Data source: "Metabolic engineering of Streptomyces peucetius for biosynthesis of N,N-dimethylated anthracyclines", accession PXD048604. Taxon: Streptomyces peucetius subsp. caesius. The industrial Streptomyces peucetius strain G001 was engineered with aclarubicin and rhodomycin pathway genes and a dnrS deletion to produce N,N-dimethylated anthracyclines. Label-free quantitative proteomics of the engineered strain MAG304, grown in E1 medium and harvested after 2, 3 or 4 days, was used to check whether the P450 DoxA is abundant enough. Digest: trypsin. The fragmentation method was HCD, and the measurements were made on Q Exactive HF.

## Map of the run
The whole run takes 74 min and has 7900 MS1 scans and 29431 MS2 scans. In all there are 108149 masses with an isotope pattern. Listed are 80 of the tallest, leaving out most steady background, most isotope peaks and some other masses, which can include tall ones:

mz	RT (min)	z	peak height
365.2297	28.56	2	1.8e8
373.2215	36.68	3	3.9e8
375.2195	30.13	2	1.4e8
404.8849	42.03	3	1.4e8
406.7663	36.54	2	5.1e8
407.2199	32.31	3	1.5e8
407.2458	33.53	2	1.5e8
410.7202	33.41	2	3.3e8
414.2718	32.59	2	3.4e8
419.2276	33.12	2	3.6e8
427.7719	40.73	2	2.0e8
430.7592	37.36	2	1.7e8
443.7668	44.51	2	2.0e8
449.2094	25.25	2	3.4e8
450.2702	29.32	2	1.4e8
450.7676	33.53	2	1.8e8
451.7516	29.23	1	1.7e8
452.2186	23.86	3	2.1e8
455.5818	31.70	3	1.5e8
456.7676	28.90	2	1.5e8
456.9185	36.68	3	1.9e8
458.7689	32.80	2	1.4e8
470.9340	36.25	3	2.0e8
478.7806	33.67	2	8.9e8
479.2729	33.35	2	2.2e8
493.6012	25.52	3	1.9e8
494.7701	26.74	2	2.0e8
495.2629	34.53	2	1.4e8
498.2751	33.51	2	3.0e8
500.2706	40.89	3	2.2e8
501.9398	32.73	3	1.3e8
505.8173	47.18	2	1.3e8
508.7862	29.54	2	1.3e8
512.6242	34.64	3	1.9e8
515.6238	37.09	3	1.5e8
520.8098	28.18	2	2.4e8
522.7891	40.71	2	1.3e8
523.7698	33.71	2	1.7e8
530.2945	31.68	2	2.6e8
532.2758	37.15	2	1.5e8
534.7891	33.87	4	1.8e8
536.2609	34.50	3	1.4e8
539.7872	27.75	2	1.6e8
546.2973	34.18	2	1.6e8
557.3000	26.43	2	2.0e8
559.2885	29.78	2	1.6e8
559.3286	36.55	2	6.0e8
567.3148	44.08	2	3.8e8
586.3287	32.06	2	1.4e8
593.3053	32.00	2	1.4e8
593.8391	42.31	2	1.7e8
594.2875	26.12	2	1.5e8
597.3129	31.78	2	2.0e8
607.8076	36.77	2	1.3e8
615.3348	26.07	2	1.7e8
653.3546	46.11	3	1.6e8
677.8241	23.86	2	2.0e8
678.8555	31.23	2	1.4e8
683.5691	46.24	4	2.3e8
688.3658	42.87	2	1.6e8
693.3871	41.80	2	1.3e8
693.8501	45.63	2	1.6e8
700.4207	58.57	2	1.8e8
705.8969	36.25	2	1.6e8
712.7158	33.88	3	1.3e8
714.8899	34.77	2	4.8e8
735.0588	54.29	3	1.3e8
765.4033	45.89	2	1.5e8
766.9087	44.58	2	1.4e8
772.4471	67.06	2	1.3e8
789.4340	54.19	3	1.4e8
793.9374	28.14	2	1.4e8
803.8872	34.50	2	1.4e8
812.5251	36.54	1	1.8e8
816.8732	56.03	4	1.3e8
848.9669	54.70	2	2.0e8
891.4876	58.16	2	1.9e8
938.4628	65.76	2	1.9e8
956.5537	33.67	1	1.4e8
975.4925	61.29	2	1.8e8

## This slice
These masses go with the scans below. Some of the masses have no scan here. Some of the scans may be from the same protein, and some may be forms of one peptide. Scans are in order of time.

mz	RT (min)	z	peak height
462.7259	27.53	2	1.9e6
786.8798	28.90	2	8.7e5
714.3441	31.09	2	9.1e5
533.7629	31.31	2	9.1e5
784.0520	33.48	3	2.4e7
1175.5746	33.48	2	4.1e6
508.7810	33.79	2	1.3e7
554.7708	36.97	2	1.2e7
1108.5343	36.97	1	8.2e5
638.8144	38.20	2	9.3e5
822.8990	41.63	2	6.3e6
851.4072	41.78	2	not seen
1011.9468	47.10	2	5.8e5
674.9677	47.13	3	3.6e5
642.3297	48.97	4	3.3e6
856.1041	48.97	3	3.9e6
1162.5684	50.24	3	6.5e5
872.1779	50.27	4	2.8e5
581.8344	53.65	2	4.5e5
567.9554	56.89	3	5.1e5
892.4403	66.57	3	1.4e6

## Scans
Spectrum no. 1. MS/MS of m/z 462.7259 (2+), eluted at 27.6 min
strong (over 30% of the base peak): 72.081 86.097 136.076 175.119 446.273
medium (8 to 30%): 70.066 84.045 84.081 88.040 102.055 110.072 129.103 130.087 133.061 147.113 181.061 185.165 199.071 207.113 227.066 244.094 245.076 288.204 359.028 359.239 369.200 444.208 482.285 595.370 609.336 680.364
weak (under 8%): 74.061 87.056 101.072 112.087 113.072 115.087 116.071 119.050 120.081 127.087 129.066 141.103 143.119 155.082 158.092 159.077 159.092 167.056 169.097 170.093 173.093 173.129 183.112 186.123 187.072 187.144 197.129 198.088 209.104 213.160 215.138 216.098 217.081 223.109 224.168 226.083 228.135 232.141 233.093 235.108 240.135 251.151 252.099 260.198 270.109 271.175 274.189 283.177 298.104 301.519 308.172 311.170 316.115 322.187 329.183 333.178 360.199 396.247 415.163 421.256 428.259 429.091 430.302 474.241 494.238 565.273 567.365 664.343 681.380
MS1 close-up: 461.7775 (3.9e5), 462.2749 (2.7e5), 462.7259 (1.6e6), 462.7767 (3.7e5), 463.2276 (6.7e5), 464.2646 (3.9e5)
Proposed peptide: EDAYSALR
Estimated confidence: 0.99
Alternatives: none in contention
Assignments:
175.119 → y(1)+
288.204 → y(2)+
359.239 → y(3)+
446.273 → y(4)+
609.336 → y(5)+
680.364 → y(6)+
245.076 → b(2)+
316.115 → b(3)+
158.092 → y(1)-NH3+
271.175 → y(2)-NH3+
428.259 → y(4)-H2O+
227.066 → b(2)-H2O+
298.104 → b(3)-H2O+
102.055 → a(1)+
217.081 → a(2)+
159.077 → internal-SA
187.072 → internal-DA
207.113 → internal-AY-CO
235.108 → internal-AY
84.045 → Imm-E-H2O
86.097 → Imm-L/I
88.040 → Imm-D
112.087 → Imm-R-NH3
136.076 → Imm-Y

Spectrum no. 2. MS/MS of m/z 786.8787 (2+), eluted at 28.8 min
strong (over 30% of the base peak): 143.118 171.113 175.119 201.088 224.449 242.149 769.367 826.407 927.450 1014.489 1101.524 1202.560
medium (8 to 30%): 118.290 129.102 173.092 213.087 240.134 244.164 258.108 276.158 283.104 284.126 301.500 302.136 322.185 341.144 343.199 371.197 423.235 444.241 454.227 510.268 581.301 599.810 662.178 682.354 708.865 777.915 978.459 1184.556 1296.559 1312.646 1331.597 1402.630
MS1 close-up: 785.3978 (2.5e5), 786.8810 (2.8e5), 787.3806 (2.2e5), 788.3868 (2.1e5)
Proposed peptide: GIAETSSTGSTASTFR
Estimated confidence: 0.99
Alternatives: none in contention
From: Protein-tyrosine-phosphatase (OGH68_25025, A0ABY6IBL5)
Assignments:
175.119 → y(1)+
322.185 → y(2)+
423.235 → y(3)+
510.268 → y(4)+
581.301 → y(5)+
682.354 → y(6)+
826.407 → y(8)+
927.450 → y(9)+
1014.489 → y(10)+
1101.524 → y(11)+
1202.560 → y(12)+
1331.597 → y(13)+
1402.630 → y(14)+
171.113 → b(2)+
242.149 → b(3)+
371.197 → b(4)+
1184.556 → y(12)-H2O+
454.227 → b(5)-H2O+
143.118 → a(2)+
343.199 → a(4)+
173.092 → internal-TA
201.088 → internal-AE
284.126 → internal-AET-H2O
302.136 → internal-AET

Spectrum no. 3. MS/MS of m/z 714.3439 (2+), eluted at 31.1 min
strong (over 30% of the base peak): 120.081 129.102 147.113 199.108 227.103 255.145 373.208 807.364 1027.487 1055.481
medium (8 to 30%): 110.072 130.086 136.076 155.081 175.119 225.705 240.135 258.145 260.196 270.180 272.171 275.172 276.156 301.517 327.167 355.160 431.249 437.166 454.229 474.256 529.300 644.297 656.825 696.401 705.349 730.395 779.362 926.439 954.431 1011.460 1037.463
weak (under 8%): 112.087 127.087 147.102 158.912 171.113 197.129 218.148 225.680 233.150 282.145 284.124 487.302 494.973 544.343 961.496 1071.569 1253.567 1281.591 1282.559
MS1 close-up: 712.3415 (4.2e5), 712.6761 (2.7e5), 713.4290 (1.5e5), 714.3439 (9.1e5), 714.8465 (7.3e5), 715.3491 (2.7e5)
Proposed peptide: DRESGVYFTPEK
Estimated confidence: 0.99
Alternatives: none in contention
Assignments:
147.113 → y(1)+
276.156 → y(2)+
373.208 → y(3)+
474.256 → y(4)+
656.825 → y(11)++
644.297 → b(6)+
807.364 → b(7)+
954.431 → b(8)+
1055.481 → b(9)+
129.102 → y(1)-H2O+
130.086 → y(1)-NH3+
258.145 → y(2)-H2O+
1037.463 → b(9)-H2O+
926.439 → a(8)+
1027.487 → a(9)+
171.113 → internal-TP-CO
199.108 → internal-TP
227.103 → internal-PE
112.087 → Imm-R-NH3
120.081 → Imm-F
136.076 → Imm-Y

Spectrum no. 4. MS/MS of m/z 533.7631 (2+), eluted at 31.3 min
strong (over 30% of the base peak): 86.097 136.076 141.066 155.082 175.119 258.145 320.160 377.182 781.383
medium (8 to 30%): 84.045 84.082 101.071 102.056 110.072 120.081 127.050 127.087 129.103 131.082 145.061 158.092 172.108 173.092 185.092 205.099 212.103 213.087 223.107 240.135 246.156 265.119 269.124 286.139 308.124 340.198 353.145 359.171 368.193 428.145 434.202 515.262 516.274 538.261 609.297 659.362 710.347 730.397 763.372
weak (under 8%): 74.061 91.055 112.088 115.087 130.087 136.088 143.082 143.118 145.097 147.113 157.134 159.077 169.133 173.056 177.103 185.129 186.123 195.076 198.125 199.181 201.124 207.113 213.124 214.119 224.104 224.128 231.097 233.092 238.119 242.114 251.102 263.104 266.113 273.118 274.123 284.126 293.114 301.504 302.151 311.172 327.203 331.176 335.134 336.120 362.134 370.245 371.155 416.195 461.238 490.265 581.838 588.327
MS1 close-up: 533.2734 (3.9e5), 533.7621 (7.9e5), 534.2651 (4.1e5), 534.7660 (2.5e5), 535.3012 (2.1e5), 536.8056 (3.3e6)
Proposed peptide: (cam)-DLATAYEAR
Estimated confidence: 0.55
Alternatives: D(cam)LATAYEAR - 0.25; other - 0.20
Assignments under the best match:
175.119 → y(1)+
246.156 → y(2)+
538.261 → y(4)+
609.297 → y(5)+
710.347 → y(6)+
781.383 → y(7)+
173.056 → b(1)+
286.139 → b(2)+
158.092 → y(1)-NH3+
763.372 → y(7)-H2O+
145.061 → a(1)+
258.145 → a(2)+
74.061 → Imm-T
84.045 → Imm-E-H2O
86.097 → Imm-L/I
102.056 → Imm-E
112.088 → Imm-R-NH3
136.076 → Imm-Y

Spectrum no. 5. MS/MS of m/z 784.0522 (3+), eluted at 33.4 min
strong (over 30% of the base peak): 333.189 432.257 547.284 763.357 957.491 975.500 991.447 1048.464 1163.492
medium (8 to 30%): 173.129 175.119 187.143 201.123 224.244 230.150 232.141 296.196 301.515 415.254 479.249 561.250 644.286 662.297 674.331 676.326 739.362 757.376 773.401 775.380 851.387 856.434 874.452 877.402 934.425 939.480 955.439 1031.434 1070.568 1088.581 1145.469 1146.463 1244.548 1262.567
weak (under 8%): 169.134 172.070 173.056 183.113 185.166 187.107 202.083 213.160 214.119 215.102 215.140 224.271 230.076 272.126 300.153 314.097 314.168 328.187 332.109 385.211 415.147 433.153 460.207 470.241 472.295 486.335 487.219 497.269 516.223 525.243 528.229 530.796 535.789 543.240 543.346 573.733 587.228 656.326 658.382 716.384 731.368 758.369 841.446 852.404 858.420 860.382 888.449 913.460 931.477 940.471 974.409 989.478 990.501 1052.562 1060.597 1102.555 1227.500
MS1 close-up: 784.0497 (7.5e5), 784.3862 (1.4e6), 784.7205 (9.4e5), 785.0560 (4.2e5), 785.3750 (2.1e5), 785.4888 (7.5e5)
Proposed peptide: VTITKDDTTIVDGGGNSEDVTGR
Estimated confidence: 0.99
Alternatives: none in contention
Assignments:
175.119 → y(1)+
232.141 → y(2)+
333.189 → y(3)+
432.257 → y(4)+
547.284 → y(5)+
676.326 → y(6)+
763.357 → y(7)+
877.402 → y(8)+
934.425 → y(9)+
991.447 → y(10)+
1048.464 → y(11)+
1163.492 → y(12)+
1262.567 → y(13)+
201.123 → b(2)+
415.254 → b(4)+
543.346 → b(5)+
658.382 → b(6)+
773.401 → b(7)+
874.452 → b(8)+
975.500 → b(9)+
1088.581 → b(10)+
860.382 → y(8)-NH3+
974.409 → y(10)-NH3+
487.219 → y(10)-H2O++
1031.434 → y(11)-NH3+
516.223 → y(11)-NH3++
1146.463 → y(12)-NH3+
573.733 → y(12)-NH3++
1244.548 → y(13)-H2O+
183.113 → b(2)-H2O+
296.196 → b(3)-H2O+
856.434 → b(8)-H2O+
957.491 → b(9)-H2O+
479.249 → b(9)-H2O++
1070.568 → b(10)-H2O+
535.789 → b(10)-H2O++
173.129 → a(2)+
172.070 → internal-GN
173.056 → internal-DG
185.166 → internal-IV-CO
187.107 → internal-VD-CO
187.143 → internal-TI-CO
202.083 → internal-NS
213.160 → internal-IV
215.102 → internal-VD
215.140 → internal-TI
230.076 → internal-DGG
230.150 → internal-TK
272.126 → internal-VDG
314.097 → internal-DDT-H2O
328.187 → internal-IVD
332.109 → internal-DDT
385.211 → internal-IVDG
433.153 → internal-DDTT
460.207 → internal-TKDD

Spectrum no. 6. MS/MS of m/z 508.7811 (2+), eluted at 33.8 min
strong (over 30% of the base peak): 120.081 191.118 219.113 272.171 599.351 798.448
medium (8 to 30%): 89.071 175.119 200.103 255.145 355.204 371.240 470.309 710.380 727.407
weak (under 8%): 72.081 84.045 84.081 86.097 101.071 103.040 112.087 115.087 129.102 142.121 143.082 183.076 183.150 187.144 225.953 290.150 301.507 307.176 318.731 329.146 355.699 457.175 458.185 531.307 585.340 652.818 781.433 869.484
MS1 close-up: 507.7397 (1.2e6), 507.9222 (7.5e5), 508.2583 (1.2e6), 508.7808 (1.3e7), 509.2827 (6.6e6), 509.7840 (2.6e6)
Proposed peptide: FAAQEVVPR
Estimated confidence: 0.99
Alternatives: none in contention
Assignments:
175.119 → y(1)+
272.171 → y(2)+
371.240 → y(3)+
470.309 → y(4)+
599.351 → y(5)+
727.407 → y(6)+
798.448 → y(7)+
869.484 → y(8)+
219.113 → b(2)+
290.150 → b(3)+
255.145 → y(2)-NH3+
710.380 → y(6)-NH3+
355.204 → y(6)-H2O++
355.699 → y(6)-NH3++
191.118 → a(2)+
115.087 → internal-AA-CO
143.082 → internal-AA
200.103 → internal-AQ
329.146 → internal-AQE
72.081 → Imm-V
84.045 → Imm-E-H2O
101.071 → Imm-Q
112.087 → Imm-R-NH3
120.081 → Imm-F

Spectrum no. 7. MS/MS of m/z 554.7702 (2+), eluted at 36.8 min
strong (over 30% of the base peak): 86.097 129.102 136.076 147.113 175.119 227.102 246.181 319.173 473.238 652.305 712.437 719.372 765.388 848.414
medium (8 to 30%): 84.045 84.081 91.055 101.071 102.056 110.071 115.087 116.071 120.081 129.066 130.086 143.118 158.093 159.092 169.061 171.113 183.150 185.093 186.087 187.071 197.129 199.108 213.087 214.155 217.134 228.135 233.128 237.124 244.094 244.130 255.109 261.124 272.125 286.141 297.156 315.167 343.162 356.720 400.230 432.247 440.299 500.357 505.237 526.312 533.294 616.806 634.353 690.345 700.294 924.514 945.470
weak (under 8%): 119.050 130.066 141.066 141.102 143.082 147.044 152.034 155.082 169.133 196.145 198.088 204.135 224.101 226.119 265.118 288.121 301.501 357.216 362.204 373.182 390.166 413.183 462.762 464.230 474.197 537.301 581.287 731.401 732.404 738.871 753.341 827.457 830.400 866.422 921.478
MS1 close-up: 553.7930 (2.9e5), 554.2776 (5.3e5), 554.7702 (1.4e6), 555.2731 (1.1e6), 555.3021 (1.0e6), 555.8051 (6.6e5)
Proposed peptide: YPEWTGEVK
Estimated confidence: 0.99
Alternatives: none in contention
From: SRPBCC family protein (OGH68_09335, A0ABY6I746)
Assignments:
147.113 → y(1)+
246.181 → y(2)+
432.247 → y(4)+
533.294 → y(5)+
719.372 → y(6)+
848.414 → y(7)+
945.470 → y(8)+
473.238 → y(8)++
261.124 → b(2)+
390.166 → b(3)+
129.102 → y(1)-H2O+
130.086 → y(1)-NH3+
357.216 → y(3)-H2O+
830.400 → y(7)-H2O+
464.230 → y(8)-H2O++
233.128 → a(2)+
286.141 → internal-GEV
288.121 → internal-TGE
413.183 → internal-PEW
474.197 → internal-EWTG
700.294 → internal-PEWTGE
84.045 → Imm-E-H2O
84.081 → Imm-K-NH3
102.056 → Imm-E
136.076 → Imm-Y
159.092 → Imm-W

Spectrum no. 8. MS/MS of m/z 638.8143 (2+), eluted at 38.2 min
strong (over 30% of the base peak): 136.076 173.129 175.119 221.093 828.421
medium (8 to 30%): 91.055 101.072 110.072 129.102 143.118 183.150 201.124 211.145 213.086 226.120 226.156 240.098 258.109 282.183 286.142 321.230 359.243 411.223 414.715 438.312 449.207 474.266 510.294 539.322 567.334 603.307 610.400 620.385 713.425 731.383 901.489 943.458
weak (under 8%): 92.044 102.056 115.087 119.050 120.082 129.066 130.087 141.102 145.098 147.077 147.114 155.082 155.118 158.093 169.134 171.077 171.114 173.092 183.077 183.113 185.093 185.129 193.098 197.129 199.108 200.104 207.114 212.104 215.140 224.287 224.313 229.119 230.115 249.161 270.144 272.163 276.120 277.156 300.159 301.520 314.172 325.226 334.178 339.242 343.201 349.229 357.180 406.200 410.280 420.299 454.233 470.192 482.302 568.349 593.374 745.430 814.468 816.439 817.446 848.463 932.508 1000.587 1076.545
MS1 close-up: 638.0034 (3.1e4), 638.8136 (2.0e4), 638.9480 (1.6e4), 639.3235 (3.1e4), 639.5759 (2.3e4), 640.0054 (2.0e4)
Proposed peptide: YGLDPQEDALR
Estimated confidence: 0.99
Alternatives: none in contention
From: Gfo/Idh/MocA family oxidoreductase (OGH68_12940, A0ABY6I5M2)
Assignments:
175.119 → y(1)+
359.243 → y(3)+
474.266 → y(4)+
603.307 → y(5)+
731.383 → y(6)+
828.421 → y(7)+
414.715 → y(7)++
943.458 → y(8)+
221.093 → b(2)+
334.178 → b(3)+
449.207 → b(4)+
158.093 → y(1)-NH3+
357.180 → y(6)-H2O++
406.200 → y(7)-NH3++
193.098 → a(2)+
286.142 → internal-GLD
454.233 → internal-LDPQ
470.192 → internal-DPQE
101.072 → Imm-Q
102.056 → Imm-E
136.076 → Imm-Y

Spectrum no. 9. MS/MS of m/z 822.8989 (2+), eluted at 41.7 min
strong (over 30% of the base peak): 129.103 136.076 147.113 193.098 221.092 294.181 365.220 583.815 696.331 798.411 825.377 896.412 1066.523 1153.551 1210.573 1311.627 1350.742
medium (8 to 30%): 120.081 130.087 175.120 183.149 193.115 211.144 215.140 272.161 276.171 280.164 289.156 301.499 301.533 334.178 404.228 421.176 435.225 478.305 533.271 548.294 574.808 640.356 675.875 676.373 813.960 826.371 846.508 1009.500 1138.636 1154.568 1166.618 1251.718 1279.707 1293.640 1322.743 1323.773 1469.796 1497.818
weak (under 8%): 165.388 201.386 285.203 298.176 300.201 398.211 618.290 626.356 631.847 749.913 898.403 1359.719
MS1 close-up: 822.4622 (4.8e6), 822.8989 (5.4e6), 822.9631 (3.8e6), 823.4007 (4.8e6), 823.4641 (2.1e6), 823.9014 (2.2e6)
Proposed peptide: GYLTGSGLAEYEQTR
Estimated confidence: 0.99
Alternatives: none in contention
Assignments:
175.120 → y(1)+
276.171 → y(2)+
404.228 → y(3)+
533.271 → y(4)+
696.331 → y(5)+
825.377 → y(6)+
896.412 → y(7)+
1009.500 → y(8)+
1066.523 → y(9)+
1153.551 → y(10)+
1210.573 → y(11)+
1311.627 → y(12)+
221.092 → b(2)+
334.178 → b(3)+
435.225 → b(4)+
618.290 → b(7)-H2O+
193.098 → a(2)+
215.140 → internal-LT
272.161 → internal-LTG
421.176 → internal-YEQ
136.076 → Imm-Y

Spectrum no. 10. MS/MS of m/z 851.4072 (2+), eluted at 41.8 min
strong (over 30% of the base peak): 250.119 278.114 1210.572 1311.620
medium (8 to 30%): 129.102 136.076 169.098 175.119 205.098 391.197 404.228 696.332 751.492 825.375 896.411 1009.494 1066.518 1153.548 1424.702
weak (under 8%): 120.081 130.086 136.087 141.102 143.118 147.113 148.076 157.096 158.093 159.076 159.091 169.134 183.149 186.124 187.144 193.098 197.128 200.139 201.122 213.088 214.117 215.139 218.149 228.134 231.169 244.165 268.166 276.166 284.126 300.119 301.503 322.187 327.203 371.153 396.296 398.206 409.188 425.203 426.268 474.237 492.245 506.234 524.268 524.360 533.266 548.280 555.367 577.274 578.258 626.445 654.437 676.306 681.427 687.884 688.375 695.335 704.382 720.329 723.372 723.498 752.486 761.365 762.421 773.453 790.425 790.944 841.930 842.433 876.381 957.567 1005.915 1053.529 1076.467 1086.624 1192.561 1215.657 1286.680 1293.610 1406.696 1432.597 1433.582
Relative to scan 9, the neutral mass is about 57.02 Da heavier. Recurring here: scan 9's y(5)+, y(6)+, y(7)+, y(8)+, y(9)+, y(10)+, y(11)+ and y(12)+. Shifted by that mass: that scan's b(2)+ to 278.114, b(3)+ to 391.197, b(4)+ to 492.245.
Proposed peptide: (cam)-GYLTGSGLAEYEQTR
Estimated confidence: 0.70
Alternatives: other - 0.30
Assignments:
175.119 → y(1)+
276.166 → y(2)+
404.228 → y(3)+
533.266 → y(4)+
696.332 → y(5)+
825.375 → y(6)+
896.411 → y(7)+
1009.494 → y(8)+
1066.518 → y(9)+
1153.548 → y(10)+
577.274 → y(10)++
1210.572 → y(11)+
1311.620 → y(12)+
1424.702 → y(13)+
278.114 → b(2)+
391.197 → b(3)+
492.245 → b(4)+
158.093 → y(1)-NH3+
1192.561 → y(11)-H2O+
1293.610 → y(12)-H2O+
1406.696 → y(13)-H2O+
474.237 → b(4)-H2O+
250.119 → a(2)+
159.076 → internal-TG
187.144 → internal-LT-CO
197.128 → internal-LT-H2O
215.139 → internal-LT
136.076 → Imm-Y

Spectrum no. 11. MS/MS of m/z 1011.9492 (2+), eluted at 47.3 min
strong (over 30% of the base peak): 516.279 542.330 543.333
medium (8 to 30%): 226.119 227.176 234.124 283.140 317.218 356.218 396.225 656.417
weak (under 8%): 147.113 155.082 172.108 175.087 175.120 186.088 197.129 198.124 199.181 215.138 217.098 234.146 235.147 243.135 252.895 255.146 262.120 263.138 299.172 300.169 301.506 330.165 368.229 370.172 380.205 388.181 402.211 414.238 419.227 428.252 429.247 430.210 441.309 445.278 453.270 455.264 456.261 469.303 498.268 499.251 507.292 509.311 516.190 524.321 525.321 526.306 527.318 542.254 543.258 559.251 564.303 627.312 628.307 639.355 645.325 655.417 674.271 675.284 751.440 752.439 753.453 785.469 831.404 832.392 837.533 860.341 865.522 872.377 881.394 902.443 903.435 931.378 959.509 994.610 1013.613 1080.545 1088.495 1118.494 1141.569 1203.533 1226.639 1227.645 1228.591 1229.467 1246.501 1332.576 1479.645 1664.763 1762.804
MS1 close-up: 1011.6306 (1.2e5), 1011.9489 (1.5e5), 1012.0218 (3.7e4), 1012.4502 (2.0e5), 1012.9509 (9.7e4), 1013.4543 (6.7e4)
Proposed peptide: NFPGQFEDGEAWEPGQSK
Estimated confidence: 0.99
Alternatives: none in contention
Assignments:
147.113 → y(1)+
234.146 → y(2)+
419.227 → y(4)+
516.279 → y(5)+
645.325 → y(6)+
831.404 → y(7)+
902.443 → y(8)+
1088.495 → y(10)+
1203.533 → y(11)+
1332.576 → y(12)+
1479.645 → y(13)+
881.394 → y(16)++
262.120 → b(2)+
498.268 → y(5)-H2O+
499.251 → y(5)-NH3+
627.312 → y(6)-H2O+
234.124 → a(2)+

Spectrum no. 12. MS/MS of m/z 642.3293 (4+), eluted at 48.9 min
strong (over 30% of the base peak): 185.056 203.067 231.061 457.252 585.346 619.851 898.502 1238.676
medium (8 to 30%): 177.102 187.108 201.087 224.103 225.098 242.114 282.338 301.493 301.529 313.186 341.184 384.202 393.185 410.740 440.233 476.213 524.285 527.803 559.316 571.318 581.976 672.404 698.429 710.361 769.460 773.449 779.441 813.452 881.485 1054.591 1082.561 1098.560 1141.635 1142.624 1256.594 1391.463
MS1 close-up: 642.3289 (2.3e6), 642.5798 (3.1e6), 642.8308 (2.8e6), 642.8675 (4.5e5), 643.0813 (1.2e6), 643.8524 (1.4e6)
Proposed peptide: DDGGDVFVHSSVLPSGVEALKPGQR
Estimated confidence: 0.90
Alternatives: none in contention
Assignments:
457.252 → y(4)+
585.346 → y(5)+
698.429 → y(6)+
769.460 → y(7)+
898.502 → y(8)+
1054.591 → y(10)+
527.803 → y(10)++
1141.635 → y(11)+
571.318 → y(11)++
1238.676 → y(12)+
619.851 → y(12)++
881.485 → y(17)++
231.061 → b(2)+
440.233 → y(4)-NH3+
203.067 → a(2)+
187.108 → internal-SV
201.087 → internal-EA
224.103 → internal-PSG-H2O
225.098 → internal-HS
242.114 → internal-PSG
341.184 → internal-PSGV
384.202 → internal-FVH

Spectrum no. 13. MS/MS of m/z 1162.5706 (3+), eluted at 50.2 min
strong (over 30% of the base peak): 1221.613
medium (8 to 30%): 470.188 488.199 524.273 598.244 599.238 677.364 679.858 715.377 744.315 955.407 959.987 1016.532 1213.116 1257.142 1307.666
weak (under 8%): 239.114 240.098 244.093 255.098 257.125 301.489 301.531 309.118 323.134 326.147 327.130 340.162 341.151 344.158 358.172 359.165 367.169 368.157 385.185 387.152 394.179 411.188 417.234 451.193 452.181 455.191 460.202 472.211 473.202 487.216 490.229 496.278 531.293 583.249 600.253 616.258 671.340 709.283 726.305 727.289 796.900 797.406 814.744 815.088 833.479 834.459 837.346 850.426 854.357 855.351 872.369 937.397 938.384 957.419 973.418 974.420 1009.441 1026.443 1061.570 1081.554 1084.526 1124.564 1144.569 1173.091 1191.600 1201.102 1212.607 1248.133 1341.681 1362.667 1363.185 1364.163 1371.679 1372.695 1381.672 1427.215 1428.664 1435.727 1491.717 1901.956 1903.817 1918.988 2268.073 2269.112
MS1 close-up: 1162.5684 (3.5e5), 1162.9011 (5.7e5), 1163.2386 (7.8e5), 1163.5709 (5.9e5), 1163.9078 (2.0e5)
Proposed peptide: (ac)-TENTQQQTAPPSELPTQYAPAEVERPLYER
Estimated confidence: 0.99
Alternatives: none in contention
Assignments:
677.364 → y(5)+
417.234 → y(6)++
1061.570 → y(8)+
531.293 → y(8)++
679.858 → y(11)++
715.377 → y(12)++
796.900 → y(13)++
1918.988 → y(16)+
959.987 → y(16)++
1016.532 → y(17)++
1124.564 → y(19)++
1173.091 → y(20)++
1221.613 → y(21)++
1257.142 → y(22)++
1307.666 → y(23)++
1371.679 → y(24)++
1435.727 → y(25)++
387.152 → b(3)+
488.199 → b(4)+
616.258 → b(5)+
744.315 → b(6)+
872.369 → b(7)+
973.418 → b(8)+
1341.681 → y(11)-NH3+
671.340 → y(11)-NH3++
1901.956 → y(16)-NH3+
1212.607 → y(21)-H2O++
1213.116 → y(21)-NH3++
1248.133 → y(22)-H2O++
1362.667 → y(24)-H2O++
1363.185 → y(24)-NH3++
1427.215 → y(25)-NH3++
255.098 → b(2)-H2O+
470.188 → b(4)-H2O+
598.244 → b(5)-H2O+
599.238 → b(5)-NH3+
726.305 → b(6)-H2O+
727.289 → b(6)-NH3+
854.357 → b(7)-H2O+
855.351 → b(7)-NH3+
955.407 → b(8)-H2O+
1026.443 → b(9)-H2O+
460.202 → a(4)+
244.093 → internal-EN
257.125 → internal-QQ
326.147 → internal-NTQ-H2O
340.162 → internal-TQQ-H2O
344.158 → internal-NTQ
358.172 → internal-TQQ
385.185 → internal-QQQ
411.188 → internal-PPSE
473.202 → internal-ENTQ
490.229 → internal-PTQY
524.273 → internal-PPSEL
797.406 → y(13)++ 13C
974.420 → b(8)+ 13C

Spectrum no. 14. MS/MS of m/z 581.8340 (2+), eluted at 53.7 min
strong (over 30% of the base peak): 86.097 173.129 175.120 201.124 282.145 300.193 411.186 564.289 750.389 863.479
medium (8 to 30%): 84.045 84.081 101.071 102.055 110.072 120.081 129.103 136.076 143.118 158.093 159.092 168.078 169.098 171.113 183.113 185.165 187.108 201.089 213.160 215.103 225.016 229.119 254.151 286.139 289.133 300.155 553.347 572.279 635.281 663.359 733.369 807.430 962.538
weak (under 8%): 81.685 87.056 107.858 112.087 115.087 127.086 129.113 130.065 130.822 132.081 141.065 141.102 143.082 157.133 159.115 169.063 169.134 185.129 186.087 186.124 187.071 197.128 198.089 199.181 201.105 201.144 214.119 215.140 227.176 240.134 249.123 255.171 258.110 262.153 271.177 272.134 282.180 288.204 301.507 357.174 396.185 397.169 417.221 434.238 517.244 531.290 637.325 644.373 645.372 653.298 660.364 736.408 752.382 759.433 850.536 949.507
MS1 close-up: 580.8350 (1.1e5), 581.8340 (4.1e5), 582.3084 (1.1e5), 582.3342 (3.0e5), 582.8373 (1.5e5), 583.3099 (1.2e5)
Proposed peptide: SLVLSVFQNR
Estimated confidence: 0.99
Alternatives: none in contention
From: Gfo/Idh/MocA family oxidoreductase (OGH68_12940, A0ABY6I5M2)
Assignments:
175.120 → y(1)+
417.221 → y(3)+
564.289 → y(4)+
663.359 → y(5)+
750.389 → y(6)+
863.479 → y(7)+
962.538 → y(8)+
201.124 → b(2)+
300.193 → b(3)+
158.093 → y(1)-NH3+
272.134 → y(2)-NH3+
733.369 → y(6)-NH3+
183.113 → b(2)-H2O+
282.180 → b(3)-H2O+
173.129 → a(2)+
159.115 → internal-SV-CO
169.098 → internal-SV-H2O
185.165 → internal-LV-CO
187.108 → internal-SV
213.160 → internal-LV
84.045 → Imm-Q-NH3
86.097 → Imm-L/I
87.056 → Imm-N
101.071 → Imm-Q
112.087 → Imm-R-NH3
120.081 → Imm-F
129.113 → Imm-R

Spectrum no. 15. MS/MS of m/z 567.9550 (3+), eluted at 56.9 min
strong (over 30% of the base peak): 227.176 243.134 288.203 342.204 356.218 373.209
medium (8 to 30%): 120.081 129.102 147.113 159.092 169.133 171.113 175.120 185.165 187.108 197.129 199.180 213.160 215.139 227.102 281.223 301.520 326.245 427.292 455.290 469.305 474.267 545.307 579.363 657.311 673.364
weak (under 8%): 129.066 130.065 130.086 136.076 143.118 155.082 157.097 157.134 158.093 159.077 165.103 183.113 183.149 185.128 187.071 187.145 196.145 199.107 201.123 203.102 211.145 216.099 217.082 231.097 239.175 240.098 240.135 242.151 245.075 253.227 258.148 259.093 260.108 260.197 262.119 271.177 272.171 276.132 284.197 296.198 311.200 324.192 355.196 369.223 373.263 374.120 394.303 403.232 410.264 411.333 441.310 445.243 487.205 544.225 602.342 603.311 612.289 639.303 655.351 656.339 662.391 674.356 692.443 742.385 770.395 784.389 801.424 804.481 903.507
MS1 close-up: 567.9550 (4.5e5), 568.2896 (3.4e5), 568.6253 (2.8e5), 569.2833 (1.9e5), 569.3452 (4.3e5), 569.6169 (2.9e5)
Proposed peptide: LGIDEELMQQAADIR
Estimated confidence: 0.99
Alternatives: none in contention
Assignments:
175.120 → y(1)+
288.203 → y(2)+
403.232 → y(3)+
474.267 → y(4)+
545.307 → y(5)+
673.364 → y(6)+
801.424 → y(7)+
171.113 → b(2)+
284.197 → b(3)+
657.311 → b(6)+
770.395 → b(7)+
158.093 → y(1)-NH3+
271.177 → y(2)-NH3+
655.351 → y(6)-H2O+
656.339 → y(6)-NH3+
784.389 → y(7)-NH3+
639.303 → b(6)-H2O+
143.118 → a(2)+
374.120 → internal-DEE
487.205 → internal-IDEE

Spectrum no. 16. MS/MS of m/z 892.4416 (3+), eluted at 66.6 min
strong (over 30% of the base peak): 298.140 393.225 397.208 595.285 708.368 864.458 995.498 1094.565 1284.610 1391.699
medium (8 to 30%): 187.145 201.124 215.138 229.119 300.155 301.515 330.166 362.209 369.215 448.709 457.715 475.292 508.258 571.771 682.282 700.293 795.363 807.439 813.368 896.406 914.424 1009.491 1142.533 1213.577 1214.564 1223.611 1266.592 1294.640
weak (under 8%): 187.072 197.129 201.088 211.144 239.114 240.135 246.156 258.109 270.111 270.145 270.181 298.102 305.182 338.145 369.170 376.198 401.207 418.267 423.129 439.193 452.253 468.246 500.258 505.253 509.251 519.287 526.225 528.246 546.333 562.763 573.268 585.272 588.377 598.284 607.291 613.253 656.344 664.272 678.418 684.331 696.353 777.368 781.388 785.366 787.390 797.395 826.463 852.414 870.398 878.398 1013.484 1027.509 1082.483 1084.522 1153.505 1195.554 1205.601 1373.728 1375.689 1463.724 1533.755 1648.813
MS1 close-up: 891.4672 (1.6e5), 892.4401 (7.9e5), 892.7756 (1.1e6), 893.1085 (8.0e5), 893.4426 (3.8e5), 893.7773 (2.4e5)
Proposed peptide: AEHTSSSITIDAAPAEVMGVISDFAR
Estimated confidence: 0.99
Alternatives: none in contention
From: SRPBCC family protein (OGH68_09335, A0ABY6I746)
Assignments:
246.156 → y(2)+
393.225 → y(3)+
508.258 → y(4)+
595.285 → y(5)+
298.140 → y(5)++
708.368 → y(6)+
807.439 → y(7)+
864.458 → y(8)+
995.498 → y(9)+
1094.565 → y(10)+
1223.611 → y(11)+
1294.640 → y(12)+
1391.699 → y(13)+
696.353 → y(13)++
1533.755 → y(15)+
1648.813 → y(16)+
201.088 → b(2)+
338.145 → b(3)+
439.193 → b(4)+
526.225 → b(5)+
613.253 → b(6)+
700.293 → b(7)+
813.368 → b(8)+
914.424 → b(9)+
457.715 → b(9)++
1027.509 → b(10)+
1142.533 → b(11)+
571.771 → b(11)++
1213.577 → b(12)+
607.291 → b(12)++
1284.610 → b(13)+
1084.522 → b(22)++
376.198 → y(3)-NH3+
1205.601 → y(11)-H2O+
682.282 → b(7)-H2O+
795.363 → b(8)-H2O+
896.406 → b(9)-H2O+
448.709 → b(9)-H2O++
1009.491 → b(10)-H2O+
505.253 → b(10)-H2O++
562.763 → b(11)-H2O++
1195.554 → b(12)-H2O+
598.284 → b(12)-H2O++
1266.592 → b(13)-H2O+
187.072 → internal-DA
187.145 → internal-IT-CO
197.129 → internal-IT-H2O
201.124 → internal-SI
215.138 → internal-IT
229.119 → internal-ID
239.114 → internal-HT
240.135 → internal-AAP
258.109 → internal-DAA
270.181 → internal-GVI
300.155 → internal-IDA
330.166 → internal-TID
397.208 → internal-PAEV
528.246 → internal-PAEVM
585.272 → internal-PAEVMG

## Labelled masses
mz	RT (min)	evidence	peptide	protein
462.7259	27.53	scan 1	EDAYSALR	-
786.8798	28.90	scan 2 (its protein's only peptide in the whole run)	GIAETSSTGSTASTFR	Protein-tyrosine-phosphatase (A0ABY6IBL5) (rests on one peptide)
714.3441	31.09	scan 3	DRESGVYFTPEK	-
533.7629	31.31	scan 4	(cam)-DLATAYEAR (site uncertain)	-
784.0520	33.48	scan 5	VTITKDDTTIVDGGGNSEDVTGR	-
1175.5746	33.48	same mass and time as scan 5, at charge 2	VTITKDDTTIVDGGGNSEDVTGR	-
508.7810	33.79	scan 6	FAAQEVVPR	-
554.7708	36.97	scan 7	YPEWTGEVK	SRPBCC family protein (A0ABY6I746)
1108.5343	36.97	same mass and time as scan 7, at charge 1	YPEWTGEVK	SRPBCC family protein (A0ABY6I746)
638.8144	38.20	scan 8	YGLDPQEDALR	Gfo/Idh/MocA family oxidoreductase (A0ABY6I5M2)
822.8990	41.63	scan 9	GYLTGSGLAEYEQTR	-
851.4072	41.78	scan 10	(cam)-GYLTGSGLAEYEQTR (uncertain)	-
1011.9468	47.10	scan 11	NFPGQFEDGEAWEPGQSK	-
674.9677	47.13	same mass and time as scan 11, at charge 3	NFPGQFEDGEAWEPGQSK	-
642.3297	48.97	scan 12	DDGGDVFVHSSVLPSGVEALKPGQR	-
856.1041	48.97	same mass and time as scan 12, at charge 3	DDGGDVFVHSSVLPSGVEALKPGQR	-
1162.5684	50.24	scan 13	(ac)-TENTQQQTAPPSELPTQYAPAEVERPLYER	-
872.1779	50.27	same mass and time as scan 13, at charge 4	(ac)-TENTQQQTAPPSELPTQYAPAEVERPLYER	-
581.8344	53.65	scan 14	SLVLSVFQNR	Gfo/Idh/MocA family oxidoreductase (A0ABY6I5M2)
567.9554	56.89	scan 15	LGIDEELMQQAADIR	-
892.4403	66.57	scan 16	AEHTSSSITIDAAPAEVMGVISDFAR	SRPBCC family protein (A0ABY6I746)

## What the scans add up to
- Scans 7 and 16: 2 peptides of SRPBCC family protein (OGH68_09335, A0ABY6I746). These scans cover residues 2-36 of its 149 residues.
- Scans 8 and 14: 2 peptides of Gfo/Idh/MocA family oxidoreductase (OGH68_12940, A0ABY6I5M2). These scans cover residues 122-131 and 260-270 of its 363 residues.